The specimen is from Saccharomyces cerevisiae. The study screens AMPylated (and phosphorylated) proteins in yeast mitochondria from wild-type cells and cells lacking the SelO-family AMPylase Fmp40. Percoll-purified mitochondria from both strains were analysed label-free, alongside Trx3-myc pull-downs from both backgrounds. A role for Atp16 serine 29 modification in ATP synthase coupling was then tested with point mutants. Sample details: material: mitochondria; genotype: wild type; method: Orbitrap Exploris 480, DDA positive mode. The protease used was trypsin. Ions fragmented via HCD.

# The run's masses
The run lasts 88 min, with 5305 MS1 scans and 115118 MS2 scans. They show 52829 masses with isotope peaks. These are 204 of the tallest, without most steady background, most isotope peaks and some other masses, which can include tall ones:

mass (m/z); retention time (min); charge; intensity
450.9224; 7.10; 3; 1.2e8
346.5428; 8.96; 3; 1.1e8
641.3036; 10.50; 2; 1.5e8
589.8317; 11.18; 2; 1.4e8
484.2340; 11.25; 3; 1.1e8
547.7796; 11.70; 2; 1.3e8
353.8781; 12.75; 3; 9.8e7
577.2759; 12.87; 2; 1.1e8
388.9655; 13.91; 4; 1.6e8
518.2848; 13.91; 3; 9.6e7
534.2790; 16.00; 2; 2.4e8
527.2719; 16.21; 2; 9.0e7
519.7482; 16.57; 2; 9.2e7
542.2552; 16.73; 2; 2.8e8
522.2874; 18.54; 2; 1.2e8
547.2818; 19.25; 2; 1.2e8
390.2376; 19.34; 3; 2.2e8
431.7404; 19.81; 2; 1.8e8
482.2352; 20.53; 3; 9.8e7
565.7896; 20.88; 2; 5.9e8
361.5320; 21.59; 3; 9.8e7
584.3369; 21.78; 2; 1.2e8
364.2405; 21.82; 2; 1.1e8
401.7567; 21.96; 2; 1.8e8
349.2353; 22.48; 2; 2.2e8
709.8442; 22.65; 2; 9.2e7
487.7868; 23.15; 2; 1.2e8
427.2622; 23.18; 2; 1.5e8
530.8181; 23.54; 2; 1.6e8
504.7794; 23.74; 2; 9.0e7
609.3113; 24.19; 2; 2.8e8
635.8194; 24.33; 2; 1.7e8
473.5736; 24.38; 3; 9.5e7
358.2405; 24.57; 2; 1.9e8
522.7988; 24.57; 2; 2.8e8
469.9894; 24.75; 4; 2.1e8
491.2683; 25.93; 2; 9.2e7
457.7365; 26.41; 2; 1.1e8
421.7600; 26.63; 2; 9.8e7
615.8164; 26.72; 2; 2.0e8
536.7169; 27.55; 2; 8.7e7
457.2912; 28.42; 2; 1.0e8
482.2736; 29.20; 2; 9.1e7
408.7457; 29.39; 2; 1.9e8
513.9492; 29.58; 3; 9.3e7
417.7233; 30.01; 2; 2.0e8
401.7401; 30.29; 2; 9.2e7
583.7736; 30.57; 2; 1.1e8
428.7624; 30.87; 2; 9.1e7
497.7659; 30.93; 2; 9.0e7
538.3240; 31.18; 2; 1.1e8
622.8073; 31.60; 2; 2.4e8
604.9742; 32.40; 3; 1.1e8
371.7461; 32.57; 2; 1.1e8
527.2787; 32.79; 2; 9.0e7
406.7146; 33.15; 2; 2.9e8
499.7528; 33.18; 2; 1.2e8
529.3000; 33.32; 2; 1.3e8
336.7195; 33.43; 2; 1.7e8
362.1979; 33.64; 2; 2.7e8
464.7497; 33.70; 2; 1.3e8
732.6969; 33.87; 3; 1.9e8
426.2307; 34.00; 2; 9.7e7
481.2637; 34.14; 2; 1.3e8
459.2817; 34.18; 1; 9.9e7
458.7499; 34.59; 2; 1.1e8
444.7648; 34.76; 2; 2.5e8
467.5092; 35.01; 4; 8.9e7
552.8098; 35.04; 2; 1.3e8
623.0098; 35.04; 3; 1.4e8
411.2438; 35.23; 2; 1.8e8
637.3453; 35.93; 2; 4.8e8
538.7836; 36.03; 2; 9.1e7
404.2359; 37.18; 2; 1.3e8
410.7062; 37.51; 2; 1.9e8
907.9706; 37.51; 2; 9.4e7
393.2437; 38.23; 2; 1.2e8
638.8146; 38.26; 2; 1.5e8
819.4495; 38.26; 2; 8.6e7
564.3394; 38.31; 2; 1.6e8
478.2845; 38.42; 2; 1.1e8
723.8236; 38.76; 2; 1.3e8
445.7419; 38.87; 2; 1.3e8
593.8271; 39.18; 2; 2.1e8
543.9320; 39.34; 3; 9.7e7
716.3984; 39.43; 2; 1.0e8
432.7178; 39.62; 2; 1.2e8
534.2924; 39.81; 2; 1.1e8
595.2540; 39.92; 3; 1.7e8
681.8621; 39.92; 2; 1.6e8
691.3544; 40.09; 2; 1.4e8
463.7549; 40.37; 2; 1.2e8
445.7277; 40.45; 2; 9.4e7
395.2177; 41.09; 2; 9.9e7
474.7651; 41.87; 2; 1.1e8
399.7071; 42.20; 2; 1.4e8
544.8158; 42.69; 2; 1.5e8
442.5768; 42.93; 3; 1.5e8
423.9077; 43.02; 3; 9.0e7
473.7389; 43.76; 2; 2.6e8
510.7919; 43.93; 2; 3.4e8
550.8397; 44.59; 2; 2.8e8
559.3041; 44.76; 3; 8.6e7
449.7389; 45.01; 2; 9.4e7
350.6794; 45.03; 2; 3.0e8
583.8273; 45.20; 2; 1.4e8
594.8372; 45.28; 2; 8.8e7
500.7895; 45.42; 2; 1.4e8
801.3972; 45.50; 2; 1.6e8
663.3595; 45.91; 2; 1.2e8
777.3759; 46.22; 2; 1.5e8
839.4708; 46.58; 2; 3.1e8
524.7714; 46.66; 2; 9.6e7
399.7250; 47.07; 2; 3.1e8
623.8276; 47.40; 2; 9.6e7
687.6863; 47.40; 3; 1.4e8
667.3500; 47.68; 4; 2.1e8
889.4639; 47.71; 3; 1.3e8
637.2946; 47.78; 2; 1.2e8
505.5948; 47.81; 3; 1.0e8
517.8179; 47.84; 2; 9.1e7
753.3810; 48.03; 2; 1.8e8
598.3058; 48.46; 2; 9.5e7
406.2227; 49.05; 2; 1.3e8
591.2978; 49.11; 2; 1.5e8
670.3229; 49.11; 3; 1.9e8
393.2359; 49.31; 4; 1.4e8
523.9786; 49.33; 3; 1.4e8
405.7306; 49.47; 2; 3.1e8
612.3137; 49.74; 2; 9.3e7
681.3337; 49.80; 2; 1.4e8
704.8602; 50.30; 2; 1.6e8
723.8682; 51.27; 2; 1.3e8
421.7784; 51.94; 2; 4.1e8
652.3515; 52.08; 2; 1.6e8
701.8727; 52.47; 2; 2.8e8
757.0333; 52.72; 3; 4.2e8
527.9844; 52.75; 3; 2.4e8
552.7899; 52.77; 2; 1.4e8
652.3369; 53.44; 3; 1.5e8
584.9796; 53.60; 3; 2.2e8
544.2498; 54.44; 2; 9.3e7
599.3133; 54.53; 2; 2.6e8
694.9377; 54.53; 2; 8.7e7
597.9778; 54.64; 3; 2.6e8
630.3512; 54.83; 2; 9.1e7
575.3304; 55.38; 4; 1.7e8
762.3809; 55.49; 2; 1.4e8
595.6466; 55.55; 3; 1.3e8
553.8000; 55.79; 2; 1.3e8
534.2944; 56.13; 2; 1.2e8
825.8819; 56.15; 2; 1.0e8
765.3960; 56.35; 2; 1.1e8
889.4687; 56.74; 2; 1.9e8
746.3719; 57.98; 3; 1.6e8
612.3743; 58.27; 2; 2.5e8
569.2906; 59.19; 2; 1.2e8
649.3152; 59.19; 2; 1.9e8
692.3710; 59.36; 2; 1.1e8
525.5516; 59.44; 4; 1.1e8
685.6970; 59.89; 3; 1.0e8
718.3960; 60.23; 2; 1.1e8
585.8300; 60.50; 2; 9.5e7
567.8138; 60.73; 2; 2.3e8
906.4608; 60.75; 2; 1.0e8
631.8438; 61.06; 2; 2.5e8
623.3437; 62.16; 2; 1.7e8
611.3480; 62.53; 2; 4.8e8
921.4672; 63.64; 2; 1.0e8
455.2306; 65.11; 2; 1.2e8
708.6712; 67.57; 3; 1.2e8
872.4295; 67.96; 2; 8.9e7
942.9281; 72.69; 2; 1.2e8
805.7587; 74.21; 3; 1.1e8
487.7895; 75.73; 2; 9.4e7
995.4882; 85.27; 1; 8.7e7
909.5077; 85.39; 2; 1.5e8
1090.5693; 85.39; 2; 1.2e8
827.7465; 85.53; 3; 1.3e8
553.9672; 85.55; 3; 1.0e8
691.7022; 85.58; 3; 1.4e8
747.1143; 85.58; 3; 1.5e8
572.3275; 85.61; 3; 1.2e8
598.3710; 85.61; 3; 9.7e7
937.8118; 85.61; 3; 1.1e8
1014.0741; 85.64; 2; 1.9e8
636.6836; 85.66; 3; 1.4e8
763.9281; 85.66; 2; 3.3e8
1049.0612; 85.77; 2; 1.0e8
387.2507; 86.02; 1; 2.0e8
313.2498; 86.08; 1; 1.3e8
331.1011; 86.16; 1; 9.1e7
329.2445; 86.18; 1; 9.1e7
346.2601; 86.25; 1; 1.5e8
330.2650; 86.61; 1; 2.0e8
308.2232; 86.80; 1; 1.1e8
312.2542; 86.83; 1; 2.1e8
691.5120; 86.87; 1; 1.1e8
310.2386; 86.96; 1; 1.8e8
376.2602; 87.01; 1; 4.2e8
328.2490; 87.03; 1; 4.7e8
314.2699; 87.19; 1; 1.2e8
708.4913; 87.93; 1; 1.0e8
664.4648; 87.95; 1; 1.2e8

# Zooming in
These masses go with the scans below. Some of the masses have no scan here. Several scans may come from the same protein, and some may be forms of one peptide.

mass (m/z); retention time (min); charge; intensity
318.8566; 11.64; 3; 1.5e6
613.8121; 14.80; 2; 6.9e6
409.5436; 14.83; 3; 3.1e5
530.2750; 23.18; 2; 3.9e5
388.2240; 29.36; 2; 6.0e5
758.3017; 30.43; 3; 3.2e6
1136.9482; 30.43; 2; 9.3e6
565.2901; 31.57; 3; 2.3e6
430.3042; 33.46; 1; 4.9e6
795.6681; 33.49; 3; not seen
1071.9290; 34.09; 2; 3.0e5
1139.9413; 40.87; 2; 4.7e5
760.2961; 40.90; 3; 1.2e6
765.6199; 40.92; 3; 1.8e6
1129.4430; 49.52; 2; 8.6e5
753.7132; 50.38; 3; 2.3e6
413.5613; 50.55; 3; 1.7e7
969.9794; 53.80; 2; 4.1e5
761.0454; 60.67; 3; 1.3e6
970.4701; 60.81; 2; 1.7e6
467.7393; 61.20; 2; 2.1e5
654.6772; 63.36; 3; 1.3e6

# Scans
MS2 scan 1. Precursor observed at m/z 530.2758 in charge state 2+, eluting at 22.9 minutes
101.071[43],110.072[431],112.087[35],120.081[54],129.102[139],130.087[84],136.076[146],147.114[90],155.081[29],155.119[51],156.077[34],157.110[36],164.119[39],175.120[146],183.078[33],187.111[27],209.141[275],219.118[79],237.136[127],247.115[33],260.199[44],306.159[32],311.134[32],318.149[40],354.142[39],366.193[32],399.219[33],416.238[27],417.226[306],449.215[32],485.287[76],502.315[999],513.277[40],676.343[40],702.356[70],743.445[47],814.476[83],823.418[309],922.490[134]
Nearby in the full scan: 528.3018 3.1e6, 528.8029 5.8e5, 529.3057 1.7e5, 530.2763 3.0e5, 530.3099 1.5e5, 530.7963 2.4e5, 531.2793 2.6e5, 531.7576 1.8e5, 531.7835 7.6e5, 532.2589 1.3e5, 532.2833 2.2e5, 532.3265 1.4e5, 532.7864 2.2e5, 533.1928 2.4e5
Assignment: HVFIQEMR (confident)
Matched peaks: 101.071 -> Imm-Q | 110.072 -> Imm-H | 112.087 -> Imm-R-17 | 120.081 -> Imm-F | 157.110 -> y1-18 | 175.120 -> y1 | 209.141 -> a2 | 237.136 -> b2 | 306.159 -> y2 | 366.193 -> b3-18 | 676.343 -> y5 | 823.418 -> y6 | 922.490 -> y7

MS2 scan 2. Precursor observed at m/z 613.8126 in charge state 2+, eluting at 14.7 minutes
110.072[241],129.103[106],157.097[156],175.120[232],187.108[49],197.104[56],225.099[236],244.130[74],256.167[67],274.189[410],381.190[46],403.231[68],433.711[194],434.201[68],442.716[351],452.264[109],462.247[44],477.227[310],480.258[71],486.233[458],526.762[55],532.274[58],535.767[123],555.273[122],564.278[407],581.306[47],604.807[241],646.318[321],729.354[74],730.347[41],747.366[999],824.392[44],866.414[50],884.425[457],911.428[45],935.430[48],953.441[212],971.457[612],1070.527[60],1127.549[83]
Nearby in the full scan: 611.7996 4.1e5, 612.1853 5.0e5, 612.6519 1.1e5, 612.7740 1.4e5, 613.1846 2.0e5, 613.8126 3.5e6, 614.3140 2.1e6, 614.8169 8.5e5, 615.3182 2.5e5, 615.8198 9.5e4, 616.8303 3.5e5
Assignment: VGVSHTNEEVR (confident)
Matched peaks: 110.072 -> Imm-H | 129.103 -> a2 | 157.097 -> b2 | 175.120 -> y1 | 187.108 -> internal VS | 197.104 -> internal SH-28 | 225.099 -> internal SH | 244.130 -> internal GVS | 256.167 -> b3 | 274.189 -> y2 | 381.190 -> internal GVSH | 403.231 -> y3 | 433.711 -> y7-18(2+) | 434.201 -> y7-17(2+) | 442.716 -> y7(2+) | 452.264 -> a5 | 462.247 -> b5-18 | 480.258 -> b5 | 486.233 -> y8(2+) | 532.274 -> y4 | 535.767 -> y9(2+) | 555.273 -> y10-18(2+) | 564.278 -> y10(2+) | 581.306 -> b6 | 604.807 -> precursor-18(2+) | 646.318 -> y5 | 729.354 -> y6-18 | 747.366 -> y6 | 824.392 -> b8 | 866.414 -> y7-18 | 884.425 -> y7 | 935.430 -> b9-18 | 953.441 -> b9 | 971.457 -> y8 | 1070.527 -> y9 | 1127.549 -> y10

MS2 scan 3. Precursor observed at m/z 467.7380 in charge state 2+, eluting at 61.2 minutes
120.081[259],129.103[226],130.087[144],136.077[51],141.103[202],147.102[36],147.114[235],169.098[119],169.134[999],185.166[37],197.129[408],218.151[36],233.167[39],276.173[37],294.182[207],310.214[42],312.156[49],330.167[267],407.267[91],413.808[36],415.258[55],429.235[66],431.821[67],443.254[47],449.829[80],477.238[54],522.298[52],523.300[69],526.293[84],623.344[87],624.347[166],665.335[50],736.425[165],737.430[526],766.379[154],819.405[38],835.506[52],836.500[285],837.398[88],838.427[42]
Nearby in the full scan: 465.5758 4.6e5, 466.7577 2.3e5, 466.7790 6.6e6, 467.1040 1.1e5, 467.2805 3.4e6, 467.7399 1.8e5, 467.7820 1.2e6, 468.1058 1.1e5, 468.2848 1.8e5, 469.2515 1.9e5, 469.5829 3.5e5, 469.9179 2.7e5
Assignment: PATTSQMAK (confident)
Matched peaks: 129.103 -> y1-18 | 130.087 -> y1-17 | 141.103 -> a2 | 147.114 -> y1 | 169.098 -> b2 | 218.151 -> y2 | 665.335 -> y6 | 766.379 -> y7 | 819.405 -> y8-18

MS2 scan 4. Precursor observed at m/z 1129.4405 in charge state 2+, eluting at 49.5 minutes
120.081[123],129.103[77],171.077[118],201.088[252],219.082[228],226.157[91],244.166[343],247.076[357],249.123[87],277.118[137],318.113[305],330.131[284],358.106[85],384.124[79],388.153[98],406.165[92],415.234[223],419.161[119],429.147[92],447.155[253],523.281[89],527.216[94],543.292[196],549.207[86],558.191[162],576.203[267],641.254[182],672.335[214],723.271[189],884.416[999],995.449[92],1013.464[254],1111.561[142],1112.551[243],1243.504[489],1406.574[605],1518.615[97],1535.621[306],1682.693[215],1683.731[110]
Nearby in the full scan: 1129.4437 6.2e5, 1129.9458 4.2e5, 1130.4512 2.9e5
Assignment: N(+0.98)MAEEFEYDDEPDEQGNPK (confident)
Matched peaks: 120.081 -> Imm-F | 129.103 -> y1-18 | 201.088 -> internal AE | 219.082 -> a2 | 226.157 -> y2-18 | 244.166 -> y2 | 247.076 -> b2 | 249.123 -> internal EF-28 | 277.118 -> internal EF | 318.113 -> b3 | 330.131 -> internal AEE | 388.153 -> internal EEF-18 | 406.165 -> internal EEF | 415.234 -> y4 | 419.161 -> a4 | 429.147 -> b4-18 | 447.155 -> b4 | 527.216 -> internal PDEQG | 543.292 -> y5 | 558.191 -> b5-18 | 576.203 -> b5 | 641.254 -> internal PDEQGN | 672.335 -> y6 | 723.271 -> b6 | 884.416 -> y8 | 995.449 -> y9-18 | 1013.464 -> y9 | 1243.504 -> y11 | 1406.574 -> y12 | 1518.615 -> y13-17 | 1535.621 -> y13 | 1682.693 -> y14

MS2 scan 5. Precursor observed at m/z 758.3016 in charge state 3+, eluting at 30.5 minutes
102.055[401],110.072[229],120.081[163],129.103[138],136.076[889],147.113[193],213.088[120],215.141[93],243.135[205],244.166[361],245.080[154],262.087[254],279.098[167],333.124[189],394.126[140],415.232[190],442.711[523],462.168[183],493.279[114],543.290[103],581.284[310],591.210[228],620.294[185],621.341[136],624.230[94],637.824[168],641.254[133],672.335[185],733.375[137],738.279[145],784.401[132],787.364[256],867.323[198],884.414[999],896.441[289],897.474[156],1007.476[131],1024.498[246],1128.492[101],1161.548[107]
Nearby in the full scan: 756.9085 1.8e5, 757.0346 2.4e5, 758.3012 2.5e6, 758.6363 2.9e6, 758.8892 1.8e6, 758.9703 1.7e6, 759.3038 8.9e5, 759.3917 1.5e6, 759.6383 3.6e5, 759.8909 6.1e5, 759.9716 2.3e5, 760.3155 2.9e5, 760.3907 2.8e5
Against scan 4, this peptide measures about 15.02 Da heavier. The peaks in common include scan 4's y2, y4, y5, y6 and y8. Moved by the same mass: scan 4's b2 to 262.087, b3 to 333.124, b4 to 462.168, b5 to 591.210, b6 to 738.279.
Assignment: NM(+15.99)AEEFEYDDEPDEQGNPK (confident)
Matched peaks: 102.055 -> Imm-E | 120.081 -> Imm-F | 129.103 -> y1-18 | 136.076 -> Imm-Y | 147.113 -> y1 | 213.088 -> internal PD | 244.166 -> y2 | 245.080 -> internal DE | 262.087 -> b2 | 279.098 -> internal YD | 333.124 -> b3 | 394.126 -> internal YDD | 415.232 -> y4 | 442.711 -> y8(2+) | 462.168 -> b4 | 543.290 -> y5 | 591.210 -> b5 | 641.254 -> internal PDEQGN | 672.335 -> y6 | 738.279 -> b6 | 787.364 -> y7 | 867.323 -> b7 | 884.414 -> y8 | 1128.492 -> y10

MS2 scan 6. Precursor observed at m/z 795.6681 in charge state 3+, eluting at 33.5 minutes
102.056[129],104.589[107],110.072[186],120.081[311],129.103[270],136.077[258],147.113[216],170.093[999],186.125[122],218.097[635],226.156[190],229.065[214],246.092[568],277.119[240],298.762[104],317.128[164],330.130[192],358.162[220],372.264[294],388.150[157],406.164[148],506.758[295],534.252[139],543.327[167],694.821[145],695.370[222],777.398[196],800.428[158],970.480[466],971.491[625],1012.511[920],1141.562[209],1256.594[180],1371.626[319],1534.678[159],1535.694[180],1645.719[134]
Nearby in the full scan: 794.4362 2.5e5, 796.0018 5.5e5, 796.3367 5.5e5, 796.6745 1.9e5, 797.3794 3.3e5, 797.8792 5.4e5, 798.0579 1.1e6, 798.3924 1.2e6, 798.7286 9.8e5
Assignment: NMAEEFEYDDEPDEQGNPKK (confident)
Matched peaks: 102.056 -> Imm-E | 120.081 -> Imm-F | 129.103 -> y1-18 | 136.077 -> Imm-Y | 147.113 -> y1 | 218.097 -> a2 | 226.156 -> internal PK | 229.065 -> b2-17 | 246.092 -> b2 | 277.119 -> internal EF | 317.128 -> b3 | 330.130 -> internal AEE | 372.264 -> y3 | 388.150 -> internal EEF-18 | 406.164 -> internal EEF | 506.758 -> y9(2+) | 543.327 -> y5 | 800.428 -> y7 | 1012.511 -> y9 | 1141.562 -> y10 | 1256.594 -> y11 | 1371.626 -> y12 | 1534.678 -> y13 | 1535.694 -> y13 13C | 1645.719 -> y14-18

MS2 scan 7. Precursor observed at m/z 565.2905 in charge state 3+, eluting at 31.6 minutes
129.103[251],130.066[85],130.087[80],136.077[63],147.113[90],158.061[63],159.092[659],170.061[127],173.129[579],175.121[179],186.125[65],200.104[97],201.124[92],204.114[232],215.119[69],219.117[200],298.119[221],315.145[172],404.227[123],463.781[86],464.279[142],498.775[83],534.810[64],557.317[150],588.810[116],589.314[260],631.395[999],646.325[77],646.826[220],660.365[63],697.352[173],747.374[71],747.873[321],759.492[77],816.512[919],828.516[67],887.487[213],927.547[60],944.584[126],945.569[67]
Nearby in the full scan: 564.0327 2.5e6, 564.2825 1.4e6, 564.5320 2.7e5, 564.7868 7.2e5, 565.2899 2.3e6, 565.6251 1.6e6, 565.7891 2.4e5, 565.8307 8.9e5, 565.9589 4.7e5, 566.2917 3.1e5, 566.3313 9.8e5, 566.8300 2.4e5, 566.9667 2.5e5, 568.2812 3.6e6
Assignment: SITTN(+0.98)GISRPFDTQR (leaning)
Matched peaks: 173.129 -> a2 | 175.121 -> y1 | 201.124 -> b2 | 404.227 -> y3 | 588.810 -> y10(2+) | 646.325 -> y11(2+) | 747.374 -> y13(2+)

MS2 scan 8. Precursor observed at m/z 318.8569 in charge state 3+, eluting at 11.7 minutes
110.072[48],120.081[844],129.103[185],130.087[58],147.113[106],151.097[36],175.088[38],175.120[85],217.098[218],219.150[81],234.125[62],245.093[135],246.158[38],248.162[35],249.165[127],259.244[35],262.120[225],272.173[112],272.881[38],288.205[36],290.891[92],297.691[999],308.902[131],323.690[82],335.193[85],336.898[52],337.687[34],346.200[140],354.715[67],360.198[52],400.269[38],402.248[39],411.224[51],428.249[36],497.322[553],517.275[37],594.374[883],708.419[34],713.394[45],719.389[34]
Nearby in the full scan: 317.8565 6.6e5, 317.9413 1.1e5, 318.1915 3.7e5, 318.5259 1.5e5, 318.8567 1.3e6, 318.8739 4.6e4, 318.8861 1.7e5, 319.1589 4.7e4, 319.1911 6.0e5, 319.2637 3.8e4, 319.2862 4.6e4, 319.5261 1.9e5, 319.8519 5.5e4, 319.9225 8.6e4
Assignment: VFNPPKPR (confident)
Matched peaks: 120.081 -> Imm-F | 175.120 -> y1 | 219.150 -> a2 | 234.125 -> internal FN-28 | 249.165 -> y4(2+) | 262.120 -> internal FN | 272.173 -> y2 | 297.691 -> y5(2+) | 346.200 -> y6-17(2+) | 354.715 -> y6(2+) | 400.269 -> y3 | 428.249 -> y7(2+) | 497.322 -> y4 | 594.374 -> y5 | 708.419 -> y6

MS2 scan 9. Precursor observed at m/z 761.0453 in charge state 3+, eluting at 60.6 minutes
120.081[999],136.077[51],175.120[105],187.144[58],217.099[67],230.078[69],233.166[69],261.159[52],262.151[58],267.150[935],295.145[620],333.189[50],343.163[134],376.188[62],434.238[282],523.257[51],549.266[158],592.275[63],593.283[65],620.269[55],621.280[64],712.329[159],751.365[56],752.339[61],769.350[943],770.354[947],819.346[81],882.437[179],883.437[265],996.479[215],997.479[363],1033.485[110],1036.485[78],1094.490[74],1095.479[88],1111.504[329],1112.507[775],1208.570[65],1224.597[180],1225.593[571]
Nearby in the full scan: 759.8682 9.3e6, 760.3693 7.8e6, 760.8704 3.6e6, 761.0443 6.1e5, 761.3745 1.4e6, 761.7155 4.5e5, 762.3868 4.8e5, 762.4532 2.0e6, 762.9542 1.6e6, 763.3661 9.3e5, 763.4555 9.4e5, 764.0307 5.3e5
Assignment: MPHTLNLDNVLTLENNEADK (tentative)
Matched peaks: 819.346 -> y7 | 1033.485 -> y9 | 1036.485 -> b9

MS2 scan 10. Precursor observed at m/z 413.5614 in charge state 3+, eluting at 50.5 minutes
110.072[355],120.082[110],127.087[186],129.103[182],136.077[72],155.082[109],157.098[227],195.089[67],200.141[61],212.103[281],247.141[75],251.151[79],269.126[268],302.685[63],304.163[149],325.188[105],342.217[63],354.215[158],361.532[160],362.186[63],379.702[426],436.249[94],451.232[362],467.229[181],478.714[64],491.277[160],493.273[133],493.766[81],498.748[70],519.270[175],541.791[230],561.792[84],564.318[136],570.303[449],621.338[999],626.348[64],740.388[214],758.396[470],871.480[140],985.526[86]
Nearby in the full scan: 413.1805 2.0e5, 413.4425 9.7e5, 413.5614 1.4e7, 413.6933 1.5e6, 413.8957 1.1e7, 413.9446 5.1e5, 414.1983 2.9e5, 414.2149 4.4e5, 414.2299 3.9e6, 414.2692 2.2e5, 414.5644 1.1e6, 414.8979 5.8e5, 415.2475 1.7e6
Assignment: LVAFENIFER isolated at M+1 (doubtful); YKEVSLEN(+0.98)KK (doubtful)
Matched peaks (top candidate): 120.082 -> Imm-F | 304.163 -> y2 | 451.232 -> y3 | 564.318 -> y4

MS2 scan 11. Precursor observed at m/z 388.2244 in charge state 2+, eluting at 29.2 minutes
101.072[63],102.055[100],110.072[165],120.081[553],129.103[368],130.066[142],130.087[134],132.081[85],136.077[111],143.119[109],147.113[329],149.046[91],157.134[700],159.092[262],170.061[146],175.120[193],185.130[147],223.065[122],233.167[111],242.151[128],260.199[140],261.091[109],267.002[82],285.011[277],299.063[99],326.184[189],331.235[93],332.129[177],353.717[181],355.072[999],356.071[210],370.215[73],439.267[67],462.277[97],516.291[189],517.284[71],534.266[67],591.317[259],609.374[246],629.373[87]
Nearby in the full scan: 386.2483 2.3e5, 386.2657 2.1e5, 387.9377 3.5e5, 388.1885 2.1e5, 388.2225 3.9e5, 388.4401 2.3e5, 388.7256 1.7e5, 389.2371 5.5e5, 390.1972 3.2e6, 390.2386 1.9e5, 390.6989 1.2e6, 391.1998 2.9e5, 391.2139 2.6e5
Assignment: AIEMALK (confident)
Matched peaks: 102.055 -> Imm-E | 129.103 -> y1-18 | 130.087 -> y1-17 | 147.113 -> y1 | 157.134 -> a2 | 185.130 -> b2 | 260.199 -> y2 | 331.235 -> y3 | 332.129 -> internal EMA | 462.277 -> y4 | 591.317 -> y5

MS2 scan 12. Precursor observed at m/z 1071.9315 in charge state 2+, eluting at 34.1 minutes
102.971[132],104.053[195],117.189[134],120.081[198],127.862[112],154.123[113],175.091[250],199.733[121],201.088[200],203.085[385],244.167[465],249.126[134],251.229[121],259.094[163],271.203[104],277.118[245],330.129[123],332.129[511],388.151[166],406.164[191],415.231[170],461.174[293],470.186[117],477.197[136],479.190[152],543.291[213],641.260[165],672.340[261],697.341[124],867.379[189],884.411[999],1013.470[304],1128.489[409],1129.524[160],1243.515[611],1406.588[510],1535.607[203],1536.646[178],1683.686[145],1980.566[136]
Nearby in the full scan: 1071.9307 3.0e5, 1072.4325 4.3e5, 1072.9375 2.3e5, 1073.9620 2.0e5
Relative to scan 4, the neutral mass is about 115.02 Da lighter. Shared peaks include scan 4's y4, y5, y6, y8, y9, y11, y12 and y13. Shifted by that mass: that scan's b4 to 332.129 (b3 here), b5 to 461.174 (b4 here).
Assignment: MAEEFEYDDEPDEQGNPK (confident)
Matched peaks: 104.053 -> Imm-M | 120.081 -> Imm-F | 175.091 -> a2 | 201.088 -> internal AE | 203.085 -> b2 | 244.167 -> y2 | 249.126 -> internal EF-28 | 259.094 -> internal EE | 277.118 -> internal EF | 330.129 -> internal AEE | 332.129 -> b3 | 388.151 -> internal EEF-18 | 406.164 -> internal EEF | 415.231 -> y4 | 461.174 -> b4 | 477.197 -> internal AEEF | 543.291 -> y5 | 641.260 -> internal PDEQGN | 672.340 -> y6 | 867.379 -> y8-17 | 884.411 -> y8 | 1013.470 -> y9 | 1128.489 -> y10 | 1243.515 -> y11 | 1406.588 -> y12 | 1535.607 -> y13

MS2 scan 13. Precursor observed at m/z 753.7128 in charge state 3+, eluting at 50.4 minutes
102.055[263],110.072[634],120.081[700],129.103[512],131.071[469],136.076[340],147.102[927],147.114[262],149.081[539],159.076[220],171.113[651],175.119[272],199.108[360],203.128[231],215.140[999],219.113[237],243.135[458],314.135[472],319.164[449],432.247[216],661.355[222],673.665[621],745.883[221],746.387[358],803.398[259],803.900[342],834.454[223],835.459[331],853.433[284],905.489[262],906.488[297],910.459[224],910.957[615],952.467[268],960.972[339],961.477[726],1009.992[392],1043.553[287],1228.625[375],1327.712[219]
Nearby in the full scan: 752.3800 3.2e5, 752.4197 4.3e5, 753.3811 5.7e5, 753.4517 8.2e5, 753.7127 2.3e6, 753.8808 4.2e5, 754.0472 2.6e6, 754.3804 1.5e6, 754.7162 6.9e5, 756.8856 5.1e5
Assignment: LEPTDVDYVNAHATSTLLGDK (fairly confident)
Matched peaks: 102.055 -> Imm-E | 110.072 -> Imm-H | 129.103 -> y1-18 | 136.076 -> Imm-Y | 147.114 -> y1 | 215.140 -> a2 | 243.135 -> b2 | 314.135 -> internal PTD | 319.164 -> y3 | 432.247 -> y4 | 834.454 -> y8 | 905.489 -> y9 | 906.488 -> y9 13C

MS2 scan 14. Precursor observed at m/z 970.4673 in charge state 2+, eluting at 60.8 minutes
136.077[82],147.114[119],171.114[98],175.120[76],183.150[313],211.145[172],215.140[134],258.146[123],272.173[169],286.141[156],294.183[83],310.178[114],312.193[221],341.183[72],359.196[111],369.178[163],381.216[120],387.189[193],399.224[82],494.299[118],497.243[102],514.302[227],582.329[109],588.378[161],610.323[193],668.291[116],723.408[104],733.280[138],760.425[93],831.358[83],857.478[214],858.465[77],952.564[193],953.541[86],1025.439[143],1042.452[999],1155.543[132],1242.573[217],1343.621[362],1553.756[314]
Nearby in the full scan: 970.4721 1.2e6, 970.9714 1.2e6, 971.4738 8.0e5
Assignment: N(+0.98)GLTPITSLPNYNEDYK (fairly confident)
Matched peaks: 136.077 -> Imm-Y | 147.114 -> y1 | 171.114 -> internal GL | 183.150 -> internal PI-28 | 211.145 -> internal PI | 215.140 -> internal LT | 258.146 -> a3 | 286.141 -> b3 | 294.183 -> internal LTP-18 | 310.178 -> y2 | 312.193 -> internal LTP | 359.196 -> a4 | 369.178 -> b4-18 | 387.189 -> b4 | 399.224 -> internal PITS | 668.291 -> y5 | 733.280 -> internal PNYNED | 831.358 -> y6 | 1042.452 -> y8 | 1155.543 -> y9 | 1242.573 -> y10 | 1343.621 -> y11 | 1553.756 -> y13

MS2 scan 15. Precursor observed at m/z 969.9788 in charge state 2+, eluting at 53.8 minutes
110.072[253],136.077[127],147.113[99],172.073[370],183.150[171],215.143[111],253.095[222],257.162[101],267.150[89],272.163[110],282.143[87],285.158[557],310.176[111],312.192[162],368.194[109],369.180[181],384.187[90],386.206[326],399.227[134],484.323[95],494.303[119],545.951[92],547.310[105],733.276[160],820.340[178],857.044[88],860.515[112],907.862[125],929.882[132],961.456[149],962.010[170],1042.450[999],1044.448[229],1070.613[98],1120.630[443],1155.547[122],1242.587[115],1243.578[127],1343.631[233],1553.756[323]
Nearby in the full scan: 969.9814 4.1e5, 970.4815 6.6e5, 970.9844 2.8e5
Compared with scan 14, the neutral mass is about 0.98 Da lighter. Recurring here: scan 14's y1, y2, y8, y9, y10, y11 and y13. Shifted by that mass: that scan's b3 to 285.158, b4 to 386.206.
Assignment: NGLTPITSLPNYNEDYK (confident)
Matched peaks: 136.077 -> Imm-Y | 147.113 -> y1 | 172.073 -> b2 | 257.162 -> a3 | 267.150 -> b3-18 | 272.163 -> internal GLT | 285.158 -> b3 | 310.176 -> y2 | 312.192 -> internal LTP | 368.194 -> b4-18 | 369.180 -> b4-17 | 386.206 -> b4 | 399.227 -> internal PITS | 961.456 -> precursor-17(2+) | 1042.450 -> y8 | 1155.547 -> y9 | 1242.587 -> y10 | 1343.631 -> y11 | 1553.756 -> y13

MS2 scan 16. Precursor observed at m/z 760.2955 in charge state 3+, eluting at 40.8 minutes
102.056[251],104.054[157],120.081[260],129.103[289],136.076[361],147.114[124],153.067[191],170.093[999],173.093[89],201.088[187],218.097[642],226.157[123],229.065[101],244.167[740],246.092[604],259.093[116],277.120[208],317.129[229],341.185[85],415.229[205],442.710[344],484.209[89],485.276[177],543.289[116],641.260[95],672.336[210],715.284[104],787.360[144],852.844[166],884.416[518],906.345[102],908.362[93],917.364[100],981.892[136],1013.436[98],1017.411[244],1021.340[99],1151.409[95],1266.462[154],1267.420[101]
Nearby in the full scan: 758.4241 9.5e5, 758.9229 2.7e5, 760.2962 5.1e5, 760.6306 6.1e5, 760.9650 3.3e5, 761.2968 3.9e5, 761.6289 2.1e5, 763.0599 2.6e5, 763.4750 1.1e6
Relative to scan 5, the neutral mass is about 5.98 Da heavier. Shared peaks include that scan's y1, y2, y4, y5, y6, y7, y8 and y8(2+).
Assignment: NMAEEFEYDDEPDEQGNPK + a sodium ion in place of a proton (+21.982 Da) (site open) (fairly confident)
Matched peaks: 102.056 -> Imm-E | 104.054 -> Imm-M | 120.081 -> Imm-F | 129.103 -> y1-18 | 136.076 -> Imm-Y | 147.114 -> y1 | 173.093 -> internal AE-28 | 201.088 -> internal AE | 218.097 -> a2 | 226.157 -> y2-18 | 229.065 -> b2-17 | 244.167 -> y2 | 246.092 -> b2 | 259.093 -> internal EE | 277.120 -> internal EF | 317.129 -> b3 | 341.185 -> y3-17 | 415.229 -> y4 | 442.710 -> y8(2+) | 543.289 -> y5 | 641.260 -> internal PDEQGN | 672.336 -> y6 | 787.360 -> y7 | 852.844 -> y14(2+) | 884.416 -> y8 | 908.362 -> y15-18(2+) | 917.364 -> y15(2+) | 981.892 -> y16(2+) | 1017.411 -> y17(2+) | 1151.409 -> b9

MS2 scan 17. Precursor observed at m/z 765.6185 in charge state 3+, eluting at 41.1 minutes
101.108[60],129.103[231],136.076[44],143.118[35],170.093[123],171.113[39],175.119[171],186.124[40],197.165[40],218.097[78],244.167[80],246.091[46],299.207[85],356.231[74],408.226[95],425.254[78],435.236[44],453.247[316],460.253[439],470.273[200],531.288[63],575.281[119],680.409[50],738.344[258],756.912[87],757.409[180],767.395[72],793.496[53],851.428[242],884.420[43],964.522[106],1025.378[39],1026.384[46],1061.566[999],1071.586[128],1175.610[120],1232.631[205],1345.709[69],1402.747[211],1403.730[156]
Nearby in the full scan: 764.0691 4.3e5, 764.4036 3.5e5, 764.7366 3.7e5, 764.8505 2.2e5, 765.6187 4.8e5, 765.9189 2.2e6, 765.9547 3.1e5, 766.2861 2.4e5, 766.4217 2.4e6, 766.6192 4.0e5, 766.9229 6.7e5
Assignment: NMAEEFEYDDEPDEQGNPK + a calcium ion in place of two protons (+37.947 Da) (site open) (tentative)
Matched peaks: 101.108 -> Imm-K | 129.103 -> y1-18 | 136.076 -> Imm-Y | 218.097 -> a2 | 244.167 -> y2 | 246.091 -> b2 | 884.420 -> y8 | 1025.378 -> y17(2+)

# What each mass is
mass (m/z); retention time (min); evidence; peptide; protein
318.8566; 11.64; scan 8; VFNPPKPR; CYT1
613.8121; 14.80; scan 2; VGVSHTNEEVR; CYT1
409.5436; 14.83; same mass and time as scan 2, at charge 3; VGVSHTNEEVR; CYT1
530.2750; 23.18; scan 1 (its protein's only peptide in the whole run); HVFIQEMR; USB1 (rests on one peptide)
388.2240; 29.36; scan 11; AIEMALK; CEM1
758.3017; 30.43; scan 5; NM(+15.99)AEEFEYDDEPDEQGNPK; CYT1
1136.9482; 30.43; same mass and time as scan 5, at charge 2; NM(+15.99)AEEFEYDDEPDEQGNPK; CYT1
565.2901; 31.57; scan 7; SITTN(+0.98)GISRPFDTQR (uncertain); CEM1, if the peptide is right
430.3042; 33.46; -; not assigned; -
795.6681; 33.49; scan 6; NMAEEFEYDDEPDEQGNPKK; CYT1
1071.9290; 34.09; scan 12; MAEEFEYDDEPDEQGNPK; CYT1
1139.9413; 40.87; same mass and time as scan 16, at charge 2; NMAEEFEYDDEPDEQGNPK + a sodium ion in place of a proton (+21.982 Da) (site open); CYT1
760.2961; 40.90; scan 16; NMAEEFEYDDEPDEQGNPK, carrying a sodium ion in place of a proton (+21.982 Da) at an undetermined site; CYT1
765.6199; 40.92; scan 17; NMAEEFEYDDEPDEQGNPK with a calcium ion in place of two protons (+37.947 Da); the site is not settled (only a guess); CYT1, if the peptide is right
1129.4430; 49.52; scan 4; N(+0.98)MAEEFEYDDEPDEQGNPK; CYT1
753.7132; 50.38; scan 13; LEPTDVDYVNAHATSTLLGDK; CEM1
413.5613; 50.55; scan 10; LVAFENIFER isolated at M+1 (only a guess); -
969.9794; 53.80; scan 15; NGLTPITSLPNYNEDYK; CEM1
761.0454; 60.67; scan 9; MPHTLNLDNVLTLENNEADK (uncertain); CEM1, if the peptide is right
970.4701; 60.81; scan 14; N(+0.98)GLTPITSLPNYNEDYK; CEM1
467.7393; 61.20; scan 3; PATTSQMAK; CYT1
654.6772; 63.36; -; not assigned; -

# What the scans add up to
- Scans 2, 3, 4, 5, 6, 8, 12 and 16: 6 peptides of Cytochrome c1, heme protein, mitochondrial (CYT1, P07143). These scans cover residues 116-146, 241-249 and 301-308 of its 309 residues. Scan 17 may belong here too.
- Scans 11, 13, 14 and 15: 3 peptides of 3-oxoacyl-[acyl-carrier-protein] synthase homolog (CEM1, P39525). These scans cover residues 32-48, 301-307 and 311-331 of its 442 residues. Scans 7 and 9 may belong here too.